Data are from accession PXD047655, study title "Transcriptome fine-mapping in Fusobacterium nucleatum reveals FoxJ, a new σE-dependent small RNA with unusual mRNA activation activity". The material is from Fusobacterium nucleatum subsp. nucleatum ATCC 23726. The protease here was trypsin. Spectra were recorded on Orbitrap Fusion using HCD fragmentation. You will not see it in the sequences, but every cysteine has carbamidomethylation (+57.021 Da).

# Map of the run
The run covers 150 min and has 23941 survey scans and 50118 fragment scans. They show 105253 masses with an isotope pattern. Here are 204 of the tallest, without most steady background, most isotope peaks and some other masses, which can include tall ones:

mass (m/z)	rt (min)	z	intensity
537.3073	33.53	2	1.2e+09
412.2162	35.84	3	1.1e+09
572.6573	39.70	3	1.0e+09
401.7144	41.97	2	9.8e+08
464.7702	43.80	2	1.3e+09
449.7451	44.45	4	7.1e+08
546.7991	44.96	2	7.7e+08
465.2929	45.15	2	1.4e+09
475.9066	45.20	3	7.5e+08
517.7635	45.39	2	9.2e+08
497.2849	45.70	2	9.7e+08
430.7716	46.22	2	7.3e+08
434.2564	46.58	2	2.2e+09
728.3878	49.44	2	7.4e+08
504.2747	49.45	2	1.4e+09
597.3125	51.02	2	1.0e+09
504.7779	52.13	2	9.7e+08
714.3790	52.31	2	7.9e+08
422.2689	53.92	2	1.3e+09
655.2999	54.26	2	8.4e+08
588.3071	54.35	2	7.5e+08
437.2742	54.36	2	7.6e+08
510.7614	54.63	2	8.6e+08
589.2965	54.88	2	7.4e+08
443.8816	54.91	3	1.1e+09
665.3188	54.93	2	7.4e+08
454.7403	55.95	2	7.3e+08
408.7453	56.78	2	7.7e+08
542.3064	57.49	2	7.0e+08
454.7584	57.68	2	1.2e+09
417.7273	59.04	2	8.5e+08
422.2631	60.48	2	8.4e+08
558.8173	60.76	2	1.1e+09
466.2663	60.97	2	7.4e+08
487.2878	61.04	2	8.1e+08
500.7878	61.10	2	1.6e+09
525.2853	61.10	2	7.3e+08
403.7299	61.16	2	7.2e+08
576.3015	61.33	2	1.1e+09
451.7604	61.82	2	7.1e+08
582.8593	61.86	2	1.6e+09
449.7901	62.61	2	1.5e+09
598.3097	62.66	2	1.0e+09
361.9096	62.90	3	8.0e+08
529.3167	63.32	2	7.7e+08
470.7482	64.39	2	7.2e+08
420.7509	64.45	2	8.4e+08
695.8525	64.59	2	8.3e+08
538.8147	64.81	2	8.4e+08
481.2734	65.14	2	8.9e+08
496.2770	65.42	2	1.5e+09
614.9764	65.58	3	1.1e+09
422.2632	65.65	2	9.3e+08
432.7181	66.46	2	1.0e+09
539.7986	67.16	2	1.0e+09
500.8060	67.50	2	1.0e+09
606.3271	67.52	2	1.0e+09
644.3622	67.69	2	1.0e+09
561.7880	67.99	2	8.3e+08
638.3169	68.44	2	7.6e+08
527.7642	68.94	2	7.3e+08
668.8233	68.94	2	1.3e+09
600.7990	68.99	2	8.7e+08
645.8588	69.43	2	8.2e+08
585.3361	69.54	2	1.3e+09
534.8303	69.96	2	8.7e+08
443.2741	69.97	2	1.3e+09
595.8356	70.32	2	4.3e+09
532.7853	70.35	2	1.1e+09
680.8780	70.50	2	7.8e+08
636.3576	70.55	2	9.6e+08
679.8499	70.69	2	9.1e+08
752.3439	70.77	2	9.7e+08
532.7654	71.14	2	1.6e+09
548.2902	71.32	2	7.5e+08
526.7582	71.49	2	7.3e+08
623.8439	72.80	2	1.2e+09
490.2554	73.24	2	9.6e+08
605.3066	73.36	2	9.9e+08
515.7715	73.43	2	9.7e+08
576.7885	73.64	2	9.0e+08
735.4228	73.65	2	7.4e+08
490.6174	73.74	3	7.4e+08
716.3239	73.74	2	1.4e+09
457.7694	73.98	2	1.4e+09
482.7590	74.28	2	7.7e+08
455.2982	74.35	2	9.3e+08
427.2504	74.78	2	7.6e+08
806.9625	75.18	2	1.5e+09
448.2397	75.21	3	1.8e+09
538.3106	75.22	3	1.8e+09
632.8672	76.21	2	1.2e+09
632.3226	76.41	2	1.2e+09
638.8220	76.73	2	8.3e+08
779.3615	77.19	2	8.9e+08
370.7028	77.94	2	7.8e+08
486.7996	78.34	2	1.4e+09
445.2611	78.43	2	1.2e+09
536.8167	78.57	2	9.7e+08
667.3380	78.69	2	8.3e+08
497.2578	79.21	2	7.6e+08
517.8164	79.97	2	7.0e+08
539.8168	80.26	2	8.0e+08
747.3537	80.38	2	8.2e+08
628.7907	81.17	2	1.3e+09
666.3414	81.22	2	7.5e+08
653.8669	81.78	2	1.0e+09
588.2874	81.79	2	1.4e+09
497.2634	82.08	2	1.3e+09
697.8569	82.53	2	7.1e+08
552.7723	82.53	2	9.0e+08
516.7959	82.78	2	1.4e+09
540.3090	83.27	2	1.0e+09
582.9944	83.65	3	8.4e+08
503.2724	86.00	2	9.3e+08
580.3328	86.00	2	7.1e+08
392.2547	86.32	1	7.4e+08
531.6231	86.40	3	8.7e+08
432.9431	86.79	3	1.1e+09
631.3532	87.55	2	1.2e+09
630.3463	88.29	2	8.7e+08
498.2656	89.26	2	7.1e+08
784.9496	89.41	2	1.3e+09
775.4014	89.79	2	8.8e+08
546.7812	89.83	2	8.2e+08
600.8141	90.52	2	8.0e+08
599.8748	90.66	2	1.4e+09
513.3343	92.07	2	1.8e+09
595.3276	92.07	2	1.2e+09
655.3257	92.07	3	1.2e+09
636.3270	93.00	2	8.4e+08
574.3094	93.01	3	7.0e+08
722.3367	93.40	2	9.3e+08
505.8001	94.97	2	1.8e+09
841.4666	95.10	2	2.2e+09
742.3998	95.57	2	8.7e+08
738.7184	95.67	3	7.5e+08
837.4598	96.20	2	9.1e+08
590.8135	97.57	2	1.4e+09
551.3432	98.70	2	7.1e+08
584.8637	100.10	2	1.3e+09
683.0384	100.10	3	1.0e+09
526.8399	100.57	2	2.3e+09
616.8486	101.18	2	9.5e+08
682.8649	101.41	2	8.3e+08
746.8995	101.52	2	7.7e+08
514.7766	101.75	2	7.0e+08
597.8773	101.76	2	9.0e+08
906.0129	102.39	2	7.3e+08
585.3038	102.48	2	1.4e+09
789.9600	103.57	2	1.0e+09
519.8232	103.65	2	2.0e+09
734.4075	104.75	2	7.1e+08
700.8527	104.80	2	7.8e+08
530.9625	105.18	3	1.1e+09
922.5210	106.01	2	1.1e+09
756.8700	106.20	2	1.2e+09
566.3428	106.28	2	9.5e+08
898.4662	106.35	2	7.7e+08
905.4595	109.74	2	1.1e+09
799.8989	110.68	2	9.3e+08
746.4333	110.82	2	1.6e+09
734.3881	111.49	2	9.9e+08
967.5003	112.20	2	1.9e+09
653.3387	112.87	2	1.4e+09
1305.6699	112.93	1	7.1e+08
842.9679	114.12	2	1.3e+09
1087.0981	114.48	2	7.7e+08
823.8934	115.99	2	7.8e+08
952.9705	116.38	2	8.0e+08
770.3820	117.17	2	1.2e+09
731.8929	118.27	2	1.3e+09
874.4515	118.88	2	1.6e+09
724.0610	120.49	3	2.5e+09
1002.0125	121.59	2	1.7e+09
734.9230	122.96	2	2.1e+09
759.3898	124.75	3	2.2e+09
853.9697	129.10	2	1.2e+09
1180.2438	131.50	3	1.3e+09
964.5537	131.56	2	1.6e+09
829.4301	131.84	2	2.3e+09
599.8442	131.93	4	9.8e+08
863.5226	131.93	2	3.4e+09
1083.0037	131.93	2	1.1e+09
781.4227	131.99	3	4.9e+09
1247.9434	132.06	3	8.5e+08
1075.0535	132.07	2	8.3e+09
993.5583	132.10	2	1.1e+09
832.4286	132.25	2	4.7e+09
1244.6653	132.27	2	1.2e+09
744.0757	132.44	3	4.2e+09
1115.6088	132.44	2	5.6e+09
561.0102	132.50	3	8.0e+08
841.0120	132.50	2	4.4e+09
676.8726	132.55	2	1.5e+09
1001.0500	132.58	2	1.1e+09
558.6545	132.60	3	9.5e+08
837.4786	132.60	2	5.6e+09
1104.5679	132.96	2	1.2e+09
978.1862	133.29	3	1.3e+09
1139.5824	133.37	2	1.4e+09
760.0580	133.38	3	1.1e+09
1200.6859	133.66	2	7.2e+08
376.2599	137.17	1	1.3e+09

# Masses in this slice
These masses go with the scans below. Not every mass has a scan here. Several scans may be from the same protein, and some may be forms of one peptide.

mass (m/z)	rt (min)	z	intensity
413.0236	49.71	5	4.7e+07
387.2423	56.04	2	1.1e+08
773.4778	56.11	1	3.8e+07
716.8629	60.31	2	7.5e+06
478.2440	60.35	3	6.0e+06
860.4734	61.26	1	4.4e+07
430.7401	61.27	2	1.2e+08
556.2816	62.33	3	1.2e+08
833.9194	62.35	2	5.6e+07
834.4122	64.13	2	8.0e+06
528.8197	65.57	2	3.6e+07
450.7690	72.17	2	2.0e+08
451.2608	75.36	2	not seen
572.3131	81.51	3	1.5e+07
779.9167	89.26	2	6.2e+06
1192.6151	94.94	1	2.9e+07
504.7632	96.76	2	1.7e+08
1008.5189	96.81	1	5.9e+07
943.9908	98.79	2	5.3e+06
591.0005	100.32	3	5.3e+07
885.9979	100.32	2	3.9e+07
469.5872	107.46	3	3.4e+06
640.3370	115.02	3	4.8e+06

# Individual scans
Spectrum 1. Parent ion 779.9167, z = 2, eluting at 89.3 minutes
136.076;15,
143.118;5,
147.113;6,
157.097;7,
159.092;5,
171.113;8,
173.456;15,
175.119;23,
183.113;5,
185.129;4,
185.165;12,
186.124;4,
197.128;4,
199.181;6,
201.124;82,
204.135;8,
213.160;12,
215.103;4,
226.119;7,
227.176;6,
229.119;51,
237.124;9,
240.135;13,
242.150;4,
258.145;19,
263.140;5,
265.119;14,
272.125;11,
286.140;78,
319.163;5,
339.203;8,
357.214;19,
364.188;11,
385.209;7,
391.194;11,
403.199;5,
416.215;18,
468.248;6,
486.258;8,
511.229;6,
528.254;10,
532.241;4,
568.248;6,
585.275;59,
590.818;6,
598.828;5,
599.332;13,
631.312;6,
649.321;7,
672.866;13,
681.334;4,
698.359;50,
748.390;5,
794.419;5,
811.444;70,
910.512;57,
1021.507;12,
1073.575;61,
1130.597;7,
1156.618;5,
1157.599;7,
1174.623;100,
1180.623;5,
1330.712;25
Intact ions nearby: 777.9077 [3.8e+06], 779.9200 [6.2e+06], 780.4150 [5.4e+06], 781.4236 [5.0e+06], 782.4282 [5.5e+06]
Sequence: DIGVTYVILGHSER
Est. probability: 99%
Source protein: Triosephosphate isomerase (tpiA, Q8RDX7)
Ion assignments:
136.076  Y immonium
143.118  int(IG-CO)
157.097  int(GV)
171.113  int(IG)
175.119  y1
185.165  int(VI-CO)
199.181  int(IL-CO)
201.124  a2
213.160  int(VI)
227.176  int(IL)
229.119  b2
237.124  int(TY-CO)
258.145  a3
263.140  int(YV)
265.119  int(TY)
286.140  b3
357.214  a4
364.188  int(VTY)
385.209  b4
391.194  y3
468.248  b5-H2O
486.258  b5
511.229  y4-NH3
528.254  y4
568.248  y5-NH3
585.275  y5
631.312  b6-H2O
649.321  b6
681.334  y6-NH3
698.359  y6
748.390  b7
794.419  y7-NH3
811.444  y7
910.512  y8
1073.575  y9
1156.618  y10-H2O
1157.599  y10-NH3
1174.623  y10
1330.712  y12

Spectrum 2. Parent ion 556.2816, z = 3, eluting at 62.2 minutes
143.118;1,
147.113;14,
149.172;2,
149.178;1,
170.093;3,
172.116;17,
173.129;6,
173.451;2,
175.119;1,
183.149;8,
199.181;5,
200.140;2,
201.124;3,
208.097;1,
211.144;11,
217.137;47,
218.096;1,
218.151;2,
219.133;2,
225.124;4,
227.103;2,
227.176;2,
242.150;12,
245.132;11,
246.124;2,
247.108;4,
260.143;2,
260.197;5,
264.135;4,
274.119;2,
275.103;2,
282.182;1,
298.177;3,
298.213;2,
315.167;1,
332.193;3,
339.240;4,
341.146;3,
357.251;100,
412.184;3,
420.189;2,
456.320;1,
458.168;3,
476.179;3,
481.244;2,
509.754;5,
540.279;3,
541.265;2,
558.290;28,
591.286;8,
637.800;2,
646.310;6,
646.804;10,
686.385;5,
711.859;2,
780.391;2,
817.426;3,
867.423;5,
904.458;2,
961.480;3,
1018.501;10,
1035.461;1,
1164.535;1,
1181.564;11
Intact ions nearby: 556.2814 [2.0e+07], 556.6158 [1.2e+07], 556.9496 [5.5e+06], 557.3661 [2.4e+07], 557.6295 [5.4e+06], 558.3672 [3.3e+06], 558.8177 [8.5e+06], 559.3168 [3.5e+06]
Sequence: MIIQYGGSMKPENAK
Est. probability: 99%
Source protein: Triosephosphate isomerase (tpiA, Q8RDX7)
Ion assignments:
147.113  y1
199.181  int(II-CO)
200.140  y2-H2O
201.124  y2-NH3
217.137  a2
218.151  y2
227.103  int(PE)
227.176  int(II)
242.150  int(IQ)
245.132  b2
260.143  int(MK)
315.167  y3-NH3
332.193  y3
341.146  int(PEN)
412.184  int(PENA)
481.244  y9^2
509.754  y10^2
540.279  y5-H2O
541.265  y5-NH3
558.290  y5
591.286  y11^2
646.310  y12-H2O^2
646.804  y12-NH3^2
686.385  y6
711.859  y13^2
817.426  y7
904.458  y8
961.480  y9
1018.501  y10
1164.535  y11-NH3
1181.564  y11

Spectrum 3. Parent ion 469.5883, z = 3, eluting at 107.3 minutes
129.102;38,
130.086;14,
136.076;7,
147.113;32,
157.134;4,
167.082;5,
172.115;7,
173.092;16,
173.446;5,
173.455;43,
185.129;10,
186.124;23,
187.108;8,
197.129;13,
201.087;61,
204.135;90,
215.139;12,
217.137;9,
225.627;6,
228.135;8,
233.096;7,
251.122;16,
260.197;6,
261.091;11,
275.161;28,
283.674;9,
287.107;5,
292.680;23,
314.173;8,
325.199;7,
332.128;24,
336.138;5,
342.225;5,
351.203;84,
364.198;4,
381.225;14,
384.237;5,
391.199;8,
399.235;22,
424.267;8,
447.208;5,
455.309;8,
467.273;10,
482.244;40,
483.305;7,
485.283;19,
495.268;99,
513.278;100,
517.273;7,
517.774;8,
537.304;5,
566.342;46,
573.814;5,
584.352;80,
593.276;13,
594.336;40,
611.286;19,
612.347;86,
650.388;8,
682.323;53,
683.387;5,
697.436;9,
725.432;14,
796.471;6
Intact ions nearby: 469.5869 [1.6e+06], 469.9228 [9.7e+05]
Sequence: EIRNVLAEMFGK
Est. probability: 99%
Source protein: Triosephosphate isomerase (tpiA, Q8RDX7)
Ion assignments:
129.102  y1-H2O
130.086  y1-NH3
147.113  y1
157.134  int(LA-CO)
173.092  int(AE-CO)
185.129  int(LA)
186.124  y2-H2O
187.108  y2-NH3
201.087  int(AE)
204.135  y2
215.139  a2
233.096  int(EM-CO)
261.091  int(EM)
314.173  int(LAE)
332.128  int(AEM)
336.138  int(MFG)
351.203  y3
381.225  b3-H2O
384.237  int(IRN)
399.235  b3
482.244  y4
483.305  int(IRNV)
485.283  a4
495.268  b4-H2O
513.278  b4
573.814  y10-H2O^2
584.352  a5
593.276  y5-H2O
594.336  b5-H2O
611.286  y5
612.347  b5
682.323  y6
697.436  a6
725.432  b6
796.471  b7

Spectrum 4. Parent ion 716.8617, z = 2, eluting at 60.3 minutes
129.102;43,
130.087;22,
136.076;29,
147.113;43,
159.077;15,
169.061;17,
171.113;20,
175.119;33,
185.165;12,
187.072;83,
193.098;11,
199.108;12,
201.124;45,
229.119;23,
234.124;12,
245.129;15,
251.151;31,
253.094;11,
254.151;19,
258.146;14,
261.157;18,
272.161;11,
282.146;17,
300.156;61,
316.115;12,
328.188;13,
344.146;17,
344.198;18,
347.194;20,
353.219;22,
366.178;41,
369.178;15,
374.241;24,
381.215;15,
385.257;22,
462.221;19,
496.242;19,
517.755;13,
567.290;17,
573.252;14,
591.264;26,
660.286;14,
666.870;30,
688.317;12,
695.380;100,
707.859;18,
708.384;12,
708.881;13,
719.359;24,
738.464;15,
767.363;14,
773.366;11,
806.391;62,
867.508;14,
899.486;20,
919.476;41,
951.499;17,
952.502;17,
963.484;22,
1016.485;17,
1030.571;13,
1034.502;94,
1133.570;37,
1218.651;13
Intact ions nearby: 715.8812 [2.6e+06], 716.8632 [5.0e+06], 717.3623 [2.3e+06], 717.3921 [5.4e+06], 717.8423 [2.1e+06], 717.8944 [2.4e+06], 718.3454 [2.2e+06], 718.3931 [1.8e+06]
Sequence: EGLVDLSKEDAEK
Est. probability: 99%
Source protein: Triosephosphate isomerase (tpiA, Q8RDX7)
Ion assignments:
129.102  y1-H2O
130.087  y1-NH3
147.113  y1
159.077  a2
169.061  b2-H2O
171.113  int(GL)
187.072  b2
201.124  int(LS)
229.119  int(DL)
258.146  y2-H2O
272.161  a3
282.146  b3-H2O
300.156  b3
316.115  int(EDA)
328.188  int(LVD)
347.194  y3
381.215  b4-H2O
462.221  y4
496.242  b5-H2O
517.755  y9^2
567.290  y10^2
573.252  y5-H2O
591.264  y5
707.859  prec-H2O^2
719.359  y6
806.391  y7
919.476  y8
1016.485  y9-H2O
1034.502  y9
1133.570  y10

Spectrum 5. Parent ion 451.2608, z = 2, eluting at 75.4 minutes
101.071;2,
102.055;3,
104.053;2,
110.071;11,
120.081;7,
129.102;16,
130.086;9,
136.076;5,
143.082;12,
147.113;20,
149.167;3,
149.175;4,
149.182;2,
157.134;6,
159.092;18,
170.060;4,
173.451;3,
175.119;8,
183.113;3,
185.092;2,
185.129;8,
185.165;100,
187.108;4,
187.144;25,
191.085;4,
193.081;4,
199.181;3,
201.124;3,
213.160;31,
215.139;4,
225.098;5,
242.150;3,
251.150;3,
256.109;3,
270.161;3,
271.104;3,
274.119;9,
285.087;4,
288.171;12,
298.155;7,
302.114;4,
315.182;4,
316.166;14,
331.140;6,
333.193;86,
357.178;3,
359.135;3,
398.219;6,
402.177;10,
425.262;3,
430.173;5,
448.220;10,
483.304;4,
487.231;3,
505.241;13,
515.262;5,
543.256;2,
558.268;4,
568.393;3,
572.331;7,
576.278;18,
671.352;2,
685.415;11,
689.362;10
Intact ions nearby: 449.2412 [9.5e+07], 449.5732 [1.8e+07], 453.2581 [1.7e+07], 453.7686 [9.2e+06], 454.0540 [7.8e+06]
Sequence: LVIAGN[+0.9840]WK
Est. probability: 99%
Source protein: Triosephosphate isomerase (tpiA, Q8RDX7)
Ion assignments:
129.102  y1-H2O
130.086  y1-NH3
147.113  y1
157.134  int(IA-CO)
159.092  W immonium
185.129  int(IA)
185.165  a2
213.160  b2
242.150  int(IAG)
274.119  int(N[+0.9840]W-CO)
302.114  int(N[+0.9840]W)
315.182  y2-H2O
316.166  y2-NH3
333.193  y2
357.178  int(IAGN[+0.9840])
359.135  int(GN[+0.9840]W)
430.173  int(AGN[+0.9840]W)
448.220  y3
487.231  y4-H2O
505.241  y4
576.278  y5
689.362  y6

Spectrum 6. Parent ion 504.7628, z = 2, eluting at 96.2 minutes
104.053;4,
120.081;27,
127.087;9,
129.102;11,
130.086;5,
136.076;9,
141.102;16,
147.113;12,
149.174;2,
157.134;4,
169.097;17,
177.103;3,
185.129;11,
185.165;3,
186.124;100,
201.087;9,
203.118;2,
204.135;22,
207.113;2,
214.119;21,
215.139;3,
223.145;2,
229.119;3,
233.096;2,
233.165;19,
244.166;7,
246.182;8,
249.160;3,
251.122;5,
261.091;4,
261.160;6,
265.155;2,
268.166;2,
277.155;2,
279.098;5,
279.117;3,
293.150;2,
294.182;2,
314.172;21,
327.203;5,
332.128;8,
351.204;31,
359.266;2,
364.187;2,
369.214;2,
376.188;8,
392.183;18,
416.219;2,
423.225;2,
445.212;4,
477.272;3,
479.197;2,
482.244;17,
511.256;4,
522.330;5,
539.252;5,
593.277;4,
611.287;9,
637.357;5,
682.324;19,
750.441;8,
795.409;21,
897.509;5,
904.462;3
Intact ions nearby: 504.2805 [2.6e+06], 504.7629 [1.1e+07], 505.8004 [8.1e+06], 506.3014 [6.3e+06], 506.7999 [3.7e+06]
Relative to scan 3, this peptide measures about 398.23 Da lighter. Recurring here: scan 3's y1, y2, y3, y4, y5 and y6. Moved by the same mass: that scan's b5 to 214.119 (b2 here), b6 to 327.203 (b3 here).
Sequence: NVLAEMFGK
Est. probability: 99%
Source protein: Triosephosphate isomerase (tpiA, Q8RDX7)
Ion assignments:
104.053  M immonium
120.081  F immonium
129.102  y1-H2O
130.086  y1-NH3
147.113  y1
157.134  int(LA-CO)
185.129  int(LA)
186.124  a2
201.087  int(AE)
204.135  y2
214.119  b2
233.096  int(EM-CO)
251.122  int(MF-CO)
261.091  int(EM)
279.117  int(MF)
314.172  int(LAE)
327.203  b3
332.128  int(AEM)
351.204  y3
445.212  int(LAEM)
479.197  int(AEMF)
482.244  y4
593.277  y5-H2O
611.287  y5
682.324  y6
795.409  y7

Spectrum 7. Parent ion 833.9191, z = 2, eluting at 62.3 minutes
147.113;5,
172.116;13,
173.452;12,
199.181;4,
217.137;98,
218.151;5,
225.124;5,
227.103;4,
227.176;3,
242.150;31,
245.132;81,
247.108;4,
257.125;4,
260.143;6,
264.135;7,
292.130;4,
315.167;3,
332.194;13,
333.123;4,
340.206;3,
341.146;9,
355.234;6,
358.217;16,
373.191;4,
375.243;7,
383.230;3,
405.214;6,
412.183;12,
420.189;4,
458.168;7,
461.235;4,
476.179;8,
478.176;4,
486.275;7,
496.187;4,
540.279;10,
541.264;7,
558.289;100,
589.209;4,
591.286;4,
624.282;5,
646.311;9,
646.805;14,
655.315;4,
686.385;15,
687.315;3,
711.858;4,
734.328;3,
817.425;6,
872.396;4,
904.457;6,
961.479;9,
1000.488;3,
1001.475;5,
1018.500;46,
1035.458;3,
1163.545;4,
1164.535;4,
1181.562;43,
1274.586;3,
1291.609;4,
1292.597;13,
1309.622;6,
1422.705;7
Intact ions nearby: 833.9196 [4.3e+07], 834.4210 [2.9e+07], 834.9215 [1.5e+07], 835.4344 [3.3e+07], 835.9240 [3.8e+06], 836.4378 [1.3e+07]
The same neutral mass as scan 2, at another charge and at about the same time. Shared peaks include that scan's y6, y7, y8, y9, y10, y11, y11^2 and y13^2.
Sequence: MIIQYGGSMKPENAK
Est. probability: 99%
Source protein: Triosephosphate isomerase (tpiA, Q8RDX7)
Ion assignments:
147.113  y1
199.181  int(II-CO)
217.137  a2
218.151  y2
227.103  int(PE)
227.176  int(II)
242.150  int(IQ)
245.132  b2
260.143  int(MK)
264.135  int(QY-CO)
292.130  int(QY)
315.167  y3-NH3
332.194  y3
333.123  int(GGSM)
340.206  b3-H2O
341.146  int(PEN)
355.234  int(IIQ)
358.217  b3
405.214  int(IQY)
412.183  int(PENA)
461.235  y4
486.275  b4
540.279  y5-H2O
541.264  y5-NH3
558.289  y5
591.286  y11^2
646.311  y12-H2O^2
646.805  y12-NH3^2
655.315  y12^2
686.385  y6
711.858  y13^2
817.425  y7
904.457  y8
961.479  y9
1000.488  y10-H2O
1001.475  y10-NH3
1018.500  y10
1163.545  y11-H2O
1164.535  y11-NH3
1181.562  y11
1291.609  y12-H2O
1292.597  y12-NH3
1309.622  y12
1422.705  y13

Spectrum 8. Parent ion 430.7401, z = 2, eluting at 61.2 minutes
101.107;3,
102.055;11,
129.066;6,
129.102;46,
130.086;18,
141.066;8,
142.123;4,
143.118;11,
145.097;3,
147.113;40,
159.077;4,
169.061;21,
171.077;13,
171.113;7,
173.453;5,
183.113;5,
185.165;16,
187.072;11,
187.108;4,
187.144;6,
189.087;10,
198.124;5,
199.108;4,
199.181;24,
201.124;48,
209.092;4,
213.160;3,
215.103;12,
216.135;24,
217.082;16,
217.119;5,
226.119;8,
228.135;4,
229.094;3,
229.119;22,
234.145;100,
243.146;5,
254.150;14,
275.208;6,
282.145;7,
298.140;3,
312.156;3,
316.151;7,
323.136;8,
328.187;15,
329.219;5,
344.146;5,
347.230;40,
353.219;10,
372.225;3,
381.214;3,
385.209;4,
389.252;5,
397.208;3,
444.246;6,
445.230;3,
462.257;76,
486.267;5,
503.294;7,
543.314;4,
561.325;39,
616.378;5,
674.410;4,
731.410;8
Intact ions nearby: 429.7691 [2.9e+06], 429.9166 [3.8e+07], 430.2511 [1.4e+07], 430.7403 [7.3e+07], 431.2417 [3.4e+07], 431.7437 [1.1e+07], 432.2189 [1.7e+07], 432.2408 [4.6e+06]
Against scan 4, the neutral mass is about 572.24 Da lighter. The peaks in common include scan 4's b2 and y1. Moved by the same mass: that scan's y7 to 234.145 (y2 here), y8 to 347.230 (y3 here), y9 to 462.257 (y4 here), y10 to 561.325 (y5 here).
Sequence: EGLVDLSK
Est. probability: 99%
Source protein: Triosephosphate isomerase (tpiA, Q8RDX7)
Ion assignments:
101.107  K immonium
102.055  a1
129.102  y1-H2O
130.086  y1-NH3
143.118  int(GL-CO)
147.113  y1
159.077  a2
169.061  b2-H2O
171.113  int(GL)
183.113  int(LS-H2O)
185.165  int(LV-CO)
187.072  b2
187.108  int(VD-CO)
201.124  int(LS)
213.160  int(LV)
215.103  int(VD)
216.135  y2-H2O
217.119  y2-NH3
229.119  int(DL)
234.145  y2
282.145  b3-H2O
298.140  int(DLS-H2O)
316.151  int(DLS)
328.187  int(LVD)
329.219  y3-H2O
347.230  y3
381.214  b4-H2O
385.209  int(GLVD)
444.246  y4-H2O
445.230  y4-NH3
462.257  y4
543.314  y5-H2O
561.325  y5
674.410  y6
Another precursor seems to contribute: IITDLDLNNKK, charge 3, m/z 429.58; its peaks: y2 275.208, y3 389.252, y4 503.294, y5 616.378, y6 731.410

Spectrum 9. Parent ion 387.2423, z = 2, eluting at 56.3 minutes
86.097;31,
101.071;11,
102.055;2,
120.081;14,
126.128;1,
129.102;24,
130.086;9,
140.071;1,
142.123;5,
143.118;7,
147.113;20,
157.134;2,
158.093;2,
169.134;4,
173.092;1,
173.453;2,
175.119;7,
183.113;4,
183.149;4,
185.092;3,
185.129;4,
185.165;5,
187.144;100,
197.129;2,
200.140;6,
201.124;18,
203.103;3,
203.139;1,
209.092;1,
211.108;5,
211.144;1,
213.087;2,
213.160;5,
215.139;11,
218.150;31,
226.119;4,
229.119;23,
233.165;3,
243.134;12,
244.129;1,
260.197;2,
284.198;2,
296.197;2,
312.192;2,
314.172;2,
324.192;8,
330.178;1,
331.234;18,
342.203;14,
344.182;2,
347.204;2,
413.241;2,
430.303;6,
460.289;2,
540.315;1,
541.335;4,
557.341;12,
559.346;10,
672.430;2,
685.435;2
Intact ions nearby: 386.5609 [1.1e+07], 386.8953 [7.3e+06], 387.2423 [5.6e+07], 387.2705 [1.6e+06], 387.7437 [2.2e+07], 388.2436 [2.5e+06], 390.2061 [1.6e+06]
Sequence: TLEVLAK
Est. probability: 99%
Source protein: Triosephosphate isomerase (tpiA, Q8RDX7)
Ion assignments:
86.097  L/I immonium
102.055  E immonium
129.102  y1-H2O
130.086  y1-NH3
147.113  y1
157.134  int(LA-CO)
185.129  int(LA)
185.165  int(VL-CO)
187.144  a2
197.129  b2-H2O
200.140  y2-H2O
201.124  y2-NH3
211.108  int(EV-H2O)
213.160  int(VL)
215.139  b2
218.150  y2
229.119  int(EV)
243.134  int(LE)
284.198  int(VLA)
324.192  int(LEV-H2O)
331.234  y3
342.203  int(LEV)
344.182  b3
413.241  int(EVLA)
430.303  y4
541.335  y5-H2O
559.346  y5
672.430  y6

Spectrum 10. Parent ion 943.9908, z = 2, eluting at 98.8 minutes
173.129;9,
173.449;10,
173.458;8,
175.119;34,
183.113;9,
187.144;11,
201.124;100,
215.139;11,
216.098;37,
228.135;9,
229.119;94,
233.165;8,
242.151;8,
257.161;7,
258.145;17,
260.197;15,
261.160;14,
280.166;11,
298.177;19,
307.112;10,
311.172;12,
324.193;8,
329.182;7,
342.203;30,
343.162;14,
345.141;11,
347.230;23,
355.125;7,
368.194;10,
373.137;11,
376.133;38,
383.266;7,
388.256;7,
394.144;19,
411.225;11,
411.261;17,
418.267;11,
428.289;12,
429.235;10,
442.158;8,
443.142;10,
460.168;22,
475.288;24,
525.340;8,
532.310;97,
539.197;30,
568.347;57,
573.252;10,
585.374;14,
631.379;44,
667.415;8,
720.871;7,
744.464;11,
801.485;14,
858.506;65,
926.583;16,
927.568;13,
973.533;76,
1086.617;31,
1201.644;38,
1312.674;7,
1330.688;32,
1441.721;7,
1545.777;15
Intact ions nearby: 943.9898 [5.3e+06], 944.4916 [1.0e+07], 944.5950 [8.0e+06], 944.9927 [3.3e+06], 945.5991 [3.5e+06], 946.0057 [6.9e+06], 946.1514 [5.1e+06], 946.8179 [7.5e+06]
Sequence: DLLSQEDIDGGLVGGASLK
Est. probability: 99%
Source protein: Triosephosphate isomerase (tpiA, Q8RDX7)
Ion assignments:
201.124  a2
216.098  int(SQ)
228.135  int(GGL)
229.119  b2
260.197  y2
311.172  int(LSQ-H2O)
324.193  b3-H2O
329.182  int(LSQ)
342.203  b3
343.162  int(IDGG)
345.141  int(SQE)
347.230  y3
355.125  int(QED-H2O)
373.137  int(QED)
411.225  b4-H2O
418.267  y4
429.235  b4
460.168  int(SQED)
475.288  y5
532.310  y6
631.379  y7
720.871  y15-H2O^2
744.464  y8
801.485  y9
858.506  y10
973.533  y11
1086.617  y12
1201.644  y13
1312.674  y14-H2O
1330.688  y14
1441.721  y15-NH3
1545.777  y16

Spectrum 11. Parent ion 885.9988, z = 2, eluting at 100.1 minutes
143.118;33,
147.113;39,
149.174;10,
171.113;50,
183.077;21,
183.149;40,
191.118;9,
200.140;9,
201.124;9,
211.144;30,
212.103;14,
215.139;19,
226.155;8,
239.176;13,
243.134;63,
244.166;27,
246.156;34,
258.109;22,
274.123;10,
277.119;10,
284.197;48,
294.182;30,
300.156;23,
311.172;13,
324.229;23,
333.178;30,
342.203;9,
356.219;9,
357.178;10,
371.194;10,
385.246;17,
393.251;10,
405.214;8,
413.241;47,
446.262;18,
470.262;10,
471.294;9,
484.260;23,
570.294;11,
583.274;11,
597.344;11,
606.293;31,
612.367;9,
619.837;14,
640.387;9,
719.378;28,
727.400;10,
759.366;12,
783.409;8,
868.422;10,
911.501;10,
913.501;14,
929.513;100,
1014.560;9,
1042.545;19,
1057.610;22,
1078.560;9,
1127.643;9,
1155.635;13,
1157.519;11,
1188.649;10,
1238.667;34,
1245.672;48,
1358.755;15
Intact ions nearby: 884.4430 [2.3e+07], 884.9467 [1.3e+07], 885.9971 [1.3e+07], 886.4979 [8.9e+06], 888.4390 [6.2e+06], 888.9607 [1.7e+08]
Sequence: AVLEIGMKPILCIGEK
Est. probability: 99%
Source protein: Triosephosphate isomerase (tpiA, Q8RDX7)
Ion assignments:
143.118  a2
147.113  y1
171.113  b2
183.149  int(PI-CO)
211.144  int(PI)
215.139  int(LE-CO)
226.155  int(KP)
243.134  int(LE)
274.123  int(LC)
284.197  b3
300.156  int(EIG)
324.229  int(PIL)
333.178  y3
342.203  int(VLE)
356.219  int(LEI)
385.246  a4
413.241  b4
446.262  y4
484.260  int(PILC)
597.344  int(PILCI)
606.293  y5
719.378  y6
911.501  y8-H2O
929.513  y8
1057.610  y9
1188.649  y10
1245.672  y11
1358.755  y12

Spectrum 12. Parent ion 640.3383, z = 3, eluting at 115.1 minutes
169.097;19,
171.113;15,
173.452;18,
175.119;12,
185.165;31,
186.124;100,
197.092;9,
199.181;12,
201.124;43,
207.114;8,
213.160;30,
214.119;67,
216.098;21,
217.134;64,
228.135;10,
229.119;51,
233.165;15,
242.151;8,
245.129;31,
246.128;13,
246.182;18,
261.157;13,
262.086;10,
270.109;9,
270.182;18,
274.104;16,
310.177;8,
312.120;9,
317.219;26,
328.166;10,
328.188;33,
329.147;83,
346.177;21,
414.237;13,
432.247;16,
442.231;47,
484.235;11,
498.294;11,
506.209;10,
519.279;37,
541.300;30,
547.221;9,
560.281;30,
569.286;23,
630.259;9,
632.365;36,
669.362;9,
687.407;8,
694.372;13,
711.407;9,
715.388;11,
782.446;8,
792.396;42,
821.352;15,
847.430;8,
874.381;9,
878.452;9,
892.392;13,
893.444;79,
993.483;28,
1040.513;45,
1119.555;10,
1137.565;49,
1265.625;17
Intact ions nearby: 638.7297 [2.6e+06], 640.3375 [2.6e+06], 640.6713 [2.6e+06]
Sequence: NVDIVIGAPFTCLSDAVK
Est. probability: 99%
Source protein: Triosephosphate isomerase (tpiA, Q8RDX7)
Ion assignments:
169.097  int(AP)
171.113  int(IG)
185.165  int(IV-CO)
186.124  a2
197.092  b2-NH3
201.124  int(LS)
213.160  int(IV)
214.119  b2
217.134  int(PF-CO)
229.119  int(DI)
242.151  int(IGA)
245.129  int(PF)
246.182  y2
262.086  int(TC)
270.182  int(VIG)
274.104  int(SDA)
312.120  b3-NH3
317.219  y3
328.166  int(PFT-H2O)
328.188  int(VDI)
329.147  b3
346.177  int(PFT)
414.237  y4-H2O
432.247  y4
442.231  b4
506.209  int(PFTC)
519.279  y5
541.300  b5
560.281  y10-H2O^2
569.286  y10^2
632.365  y6
711.407  b7
782.446  b8
792.396  y7
893.444  y8
1040.513  y9
1119.555  y10-H2O
1137.565  y10
1265.625  y12

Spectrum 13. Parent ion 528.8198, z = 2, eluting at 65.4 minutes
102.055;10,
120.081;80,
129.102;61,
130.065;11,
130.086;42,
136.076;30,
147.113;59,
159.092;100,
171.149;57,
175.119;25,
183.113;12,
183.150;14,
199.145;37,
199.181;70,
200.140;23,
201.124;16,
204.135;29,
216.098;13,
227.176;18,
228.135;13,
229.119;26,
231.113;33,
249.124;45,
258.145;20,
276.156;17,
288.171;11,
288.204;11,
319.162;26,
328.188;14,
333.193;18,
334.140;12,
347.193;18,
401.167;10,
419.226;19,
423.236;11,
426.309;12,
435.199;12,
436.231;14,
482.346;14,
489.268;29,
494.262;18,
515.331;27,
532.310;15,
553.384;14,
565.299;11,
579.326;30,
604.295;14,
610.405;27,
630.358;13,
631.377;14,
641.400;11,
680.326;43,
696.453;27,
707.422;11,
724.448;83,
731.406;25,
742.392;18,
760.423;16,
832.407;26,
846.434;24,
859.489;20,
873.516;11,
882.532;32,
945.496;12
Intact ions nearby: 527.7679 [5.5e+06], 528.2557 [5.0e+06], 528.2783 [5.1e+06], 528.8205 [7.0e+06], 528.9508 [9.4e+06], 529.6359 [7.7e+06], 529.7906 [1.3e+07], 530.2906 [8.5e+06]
Sequence: RLVIAGNWK
Est. probability: 99%
Source protein: Triosephosphate isomerase (tpiA, Q8RDX7)
Ion assignments:
129.102  y1-H2O
130.086  y1-NH3
147.113  y1
159.092  W immonium
333.193  y2
482.346  b4
553.384  b5
610.405  b6
696.453  a7
707.422  b7-NH3
724.448  b7
Another precursor seems to contribute: VVVEVLSQGK, charge 2, m/z 529.31; its peaks: b2 199.145, y2 204.135, y4 419.226, y5 532.310, y6 631.377, y7 760.423, y8 859.489

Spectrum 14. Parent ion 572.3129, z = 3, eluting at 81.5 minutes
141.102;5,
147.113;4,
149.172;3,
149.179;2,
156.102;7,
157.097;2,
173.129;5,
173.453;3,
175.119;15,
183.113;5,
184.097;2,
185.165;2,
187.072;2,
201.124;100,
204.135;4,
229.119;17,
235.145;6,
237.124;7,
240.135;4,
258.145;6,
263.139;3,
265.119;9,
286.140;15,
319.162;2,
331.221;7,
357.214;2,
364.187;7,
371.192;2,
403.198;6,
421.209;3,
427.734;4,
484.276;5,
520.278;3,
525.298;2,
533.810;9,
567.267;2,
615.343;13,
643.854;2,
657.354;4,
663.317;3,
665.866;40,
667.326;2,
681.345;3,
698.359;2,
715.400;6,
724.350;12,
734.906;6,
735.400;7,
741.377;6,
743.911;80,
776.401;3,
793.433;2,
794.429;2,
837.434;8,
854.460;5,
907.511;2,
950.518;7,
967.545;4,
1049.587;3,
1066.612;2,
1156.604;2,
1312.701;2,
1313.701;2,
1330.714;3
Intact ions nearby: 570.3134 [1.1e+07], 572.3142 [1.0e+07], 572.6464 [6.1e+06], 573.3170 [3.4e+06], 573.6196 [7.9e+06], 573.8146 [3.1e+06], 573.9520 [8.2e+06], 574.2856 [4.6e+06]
Relative to scan 1, this peptide measures about 156.10 Da heavier. Shared peaks include that scan's b2, b3 and y1. Moved by the same mass: scan 1's y5 to 741.377 (y6 here), y6 to 854.460 (y7 here), y7 to 967.545 (y8 here), y8 to 1066.612 (y9 here), y10 to 1330.714 (y11 here).
Sequence: DIGVTYVILGHSERR
Est. probability: 99%
Source protein: Triosephosphate isomerase (tpiA, Q8RDX7)
Ion assignments:
157.097  int(GV)
175.119  y1
201.124  a2
229.119  b2
235.145  int(YV-CO)
237.124  int(TY-CO)
258.145  a3
263.139  int(YV)
265.119  int(TY)
286.140  b3
331.221  y2
364.187  int(VTY)
371.192  y6^2
421.209  int(GVTY)
427.734  y7^2
484.276  y8^2
525.298  y9-NH3^2
533.810  y9^2
615.343  y10^2
657.354  y11-NH3^2
665.866  y11^2
667.326  y5-NH3
715.400  y12^2
724.350  y6-NH3
734.906  y13-H2O^2
735.400  y13-NH3^2
741.377  y6
743.911  y13^2
837.434  y7-NH3
854.460  y7
950.518  y8-NH3
967.545  y8
1049.587  y9-NH3
1066.612  y9
1313.701  y11-NH3
1330.714  y11

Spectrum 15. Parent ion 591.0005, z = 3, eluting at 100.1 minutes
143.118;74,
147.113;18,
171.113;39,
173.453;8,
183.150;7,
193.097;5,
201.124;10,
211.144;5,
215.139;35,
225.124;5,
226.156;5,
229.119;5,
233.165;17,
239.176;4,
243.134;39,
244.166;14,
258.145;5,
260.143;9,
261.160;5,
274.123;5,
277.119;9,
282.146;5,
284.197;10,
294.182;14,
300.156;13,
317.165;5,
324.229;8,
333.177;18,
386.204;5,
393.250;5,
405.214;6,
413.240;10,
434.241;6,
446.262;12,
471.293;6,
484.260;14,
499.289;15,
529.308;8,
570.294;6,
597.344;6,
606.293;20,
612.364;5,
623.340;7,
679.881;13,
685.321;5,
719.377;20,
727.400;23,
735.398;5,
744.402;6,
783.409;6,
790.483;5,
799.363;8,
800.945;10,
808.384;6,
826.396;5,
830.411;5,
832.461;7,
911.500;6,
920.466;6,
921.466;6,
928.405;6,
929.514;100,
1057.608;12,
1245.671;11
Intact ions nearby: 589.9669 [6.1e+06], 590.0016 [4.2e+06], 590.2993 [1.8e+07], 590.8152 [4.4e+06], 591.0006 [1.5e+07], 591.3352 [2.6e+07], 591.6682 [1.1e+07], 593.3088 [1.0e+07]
The same neutral mass as scan 11, in a different charge state and at about the same time. Recurring here: scan 11's y1, y3, y4, y5, y6, y8, y9 and y11.
Sequence: AVLEIGMKPILCIGEK
Est. probability: 99%
Source protein: Triosephosphate isomerase (tpiA, Q8RDX7)
Ion assignments:
143.118  a2
147.113  y1
171.113  b2
183.150  int(PI-CO)
211.144  int(PI)
215.139  int(LE-CO)
225.124  int(LE-H2O)
226.156  int(KP)
243.134  int(LE)
258.145  y2-H2O
260.143  int(MK)
274.123  int(LC)
282.146  int(EIG-H2O)
284.197  b3
300.156  int(EIG)
317.165  int(GMK)
324.229  int(PIL)
333.177  y3
413.240  b4
446.262  y4
484.260  int(PILC)
529.308  y9^2
597.344  int(PILCI)
606.293  y5
623.340  y11^2
679.881  y12^2
719.377  y6
735.398  y13-H2O^2
744.402  y13^2
800.945  y14^2
832.461  y7
911.500  y8-H2O
929.514  y8
1057.608  y9
1245.671  y11
Another precursor seems to contribute: KAGELIDIENDFEFK, charge 3, m/z 589.97; its peaks: y2 294.182, b4 386.204, b5 499.289, y4 570.294, y5 685.321, b7 727.400, y6 799.363, y7 928.405

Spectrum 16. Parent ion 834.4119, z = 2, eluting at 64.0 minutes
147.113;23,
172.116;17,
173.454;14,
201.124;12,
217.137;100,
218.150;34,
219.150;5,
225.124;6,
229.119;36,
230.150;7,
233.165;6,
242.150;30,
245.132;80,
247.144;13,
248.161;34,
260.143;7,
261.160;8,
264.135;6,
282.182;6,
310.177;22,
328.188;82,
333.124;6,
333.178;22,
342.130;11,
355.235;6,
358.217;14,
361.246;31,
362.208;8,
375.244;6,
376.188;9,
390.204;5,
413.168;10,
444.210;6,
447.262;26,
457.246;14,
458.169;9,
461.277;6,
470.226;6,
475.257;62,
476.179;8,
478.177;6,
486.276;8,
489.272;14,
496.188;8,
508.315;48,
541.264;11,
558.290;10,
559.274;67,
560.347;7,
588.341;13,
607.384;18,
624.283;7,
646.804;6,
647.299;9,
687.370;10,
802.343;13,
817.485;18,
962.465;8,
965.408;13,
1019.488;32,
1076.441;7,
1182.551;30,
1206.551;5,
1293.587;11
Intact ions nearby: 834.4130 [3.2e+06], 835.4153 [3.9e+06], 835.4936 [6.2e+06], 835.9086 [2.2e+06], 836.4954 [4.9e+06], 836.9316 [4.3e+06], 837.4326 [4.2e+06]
Against scan 7, the neutral mass is about 0.99 Da heavier. Recurring here: that scan's b2, b3, b4, y1 and y2. Shifted by that mass: scan 7's y3 to 333.178, y5 to 559.274, y6 to 687.370, y9 to 962.465, y10 to 1019.488.
Sequence: MIIQYGGSMKPEN[+0.9840]AK
Est. probability: 98%
Source protein: Triosephosphate isomerase (tpiA, Q8RDX7)
Ion assignments:
147.113  y1
201.124  y2-NH3
217.137  a2
218.150  y2
242.150  int(IQ)
245.132  b2
260.143  int(MK)
333.124  int(GGSM)
333.178  y3
342.130  int(PEN[+0.9840])
355.235  int(IIQ)
358.217  b3
413.168  int(PEN[+0.9840]A)
444.210  y4-H2O
470.226  int(KPEN[+0.9840])
486.276  b4
541.264  y5-H2O
559.274  y5
646.804  y12-H2O^2
647.299  y12-NH3^2
687.370  y6
962.465  y9
1019.488  y10
1182.551  y11
1293.587  y12-NH3

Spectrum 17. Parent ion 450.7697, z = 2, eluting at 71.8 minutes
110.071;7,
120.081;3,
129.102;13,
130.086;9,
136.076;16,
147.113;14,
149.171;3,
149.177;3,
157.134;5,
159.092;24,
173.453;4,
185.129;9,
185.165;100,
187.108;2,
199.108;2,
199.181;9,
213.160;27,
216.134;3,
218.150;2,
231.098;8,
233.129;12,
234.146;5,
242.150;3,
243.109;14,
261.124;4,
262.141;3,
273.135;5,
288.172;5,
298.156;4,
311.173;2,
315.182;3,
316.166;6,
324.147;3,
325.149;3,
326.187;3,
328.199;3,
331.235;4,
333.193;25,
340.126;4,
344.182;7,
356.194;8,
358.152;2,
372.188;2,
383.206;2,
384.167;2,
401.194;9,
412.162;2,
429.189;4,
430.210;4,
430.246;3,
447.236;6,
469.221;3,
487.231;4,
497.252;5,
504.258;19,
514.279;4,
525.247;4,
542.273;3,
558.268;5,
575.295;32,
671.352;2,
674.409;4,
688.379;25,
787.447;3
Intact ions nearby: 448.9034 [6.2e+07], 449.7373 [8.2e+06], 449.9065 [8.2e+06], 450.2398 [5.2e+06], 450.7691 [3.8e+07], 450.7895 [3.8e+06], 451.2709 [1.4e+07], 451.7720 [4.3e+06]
Compared with scan 5, the neutral mass is about 0.98 Da lighter. Recurring here: scan 5's b2, y1 and y2. Shifted by that mass: that scan's y3 to 447.236, y4 to 504.258, y5 to 575.295, y6 to 688.379.
Sequence: LVIAGNWK
Est. probability: 99%
Source protein: Triosephosphate isomerase (tpiA, Q8RDX7)
Ion assignments:
129.102  y1-H2O
130.086  y1-NH3
147.113  y1
157.134  int(IA-CO)
159.092  W immonium
185.129  int(IA)
185.165  a2
213.160  b2
242.150  int(IAG)
243.109  int(AGN)
315.182  y2-H2O
316.166  y2-NH3
333.193  y2
356.194  int(IAGN)
358.152  int(GNW)
429.189  int(AGNW)
430.210  y3-NH3
447.236  y3
487.231  y4-NH3
504.258  y4
558.268  y5-NH3
575.295  y5
671.352  y6-NH3
688.379  y6
787.447  y7

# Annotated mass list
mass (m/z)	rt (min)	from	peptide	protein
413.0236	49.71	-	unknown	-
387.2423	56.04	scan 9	TLEVLAK	tpiA
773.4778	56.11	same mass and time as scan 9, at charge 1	TLEVLAK	tpiA
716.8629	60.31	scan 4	EGLVDLSKEDAEK	tpiA
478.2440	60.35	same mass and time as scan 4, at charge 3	EGLVDLSKEDAEK	tpiA
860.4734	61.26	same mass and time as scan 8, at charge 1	EGLVDLSK	tpiA
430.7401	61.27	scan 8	EGLVDLSK	tpiA
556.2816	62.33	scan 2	MIIQYGGSMKPENAK	tpiA
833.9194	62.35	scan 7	MIIQYGGSMKPENAK	tpiA
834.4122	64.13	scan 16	MIIQYGGSMKPEN[+0.9840]AK	tpiA
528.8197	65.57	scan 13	RLVIAGNWK	tpiA
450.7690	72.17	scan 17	LVIAGNWK	tpiA
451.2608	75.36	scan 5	LVIAGN[+0.9840]WK	tpiA
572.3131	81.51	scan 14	DIGVTYVILGHSERR	tpiA
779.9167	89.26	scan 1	DIGVTYVILGHSER	tpiA
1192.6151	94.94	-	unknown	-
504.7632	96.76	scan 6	NVLAEMFGK	tpiA
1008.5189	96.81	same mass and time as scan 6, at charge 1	NVLAEMFGK	tpiA
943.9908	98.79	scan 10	DLLSQEDIDGGLVGGASLK	tpiA
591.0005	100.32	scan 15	AVLEIGMKPILCIGEK	tpiA
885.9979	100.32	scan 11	AVLEIGMKPILCIGEK	tpiA
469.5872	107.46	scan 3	EIRNVLAEMFGK	tpiA
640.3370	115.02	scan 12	NVDIVIGAPFTCLSDAVK	tpiA

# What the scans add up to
- Scans 1, 2, 3, 4, 5, 6, 7, 8, 9, 10, 11, 12, 13, 14, 15, 16 and 17: 13 peptides of Triosephosphate isomerase (tpiA, Q8RDX7). These scans cover residues 3-11, 35-52, 85-99, 115-130, 139-145, 149-161, 189-200 and 206-239 of its 251 residues.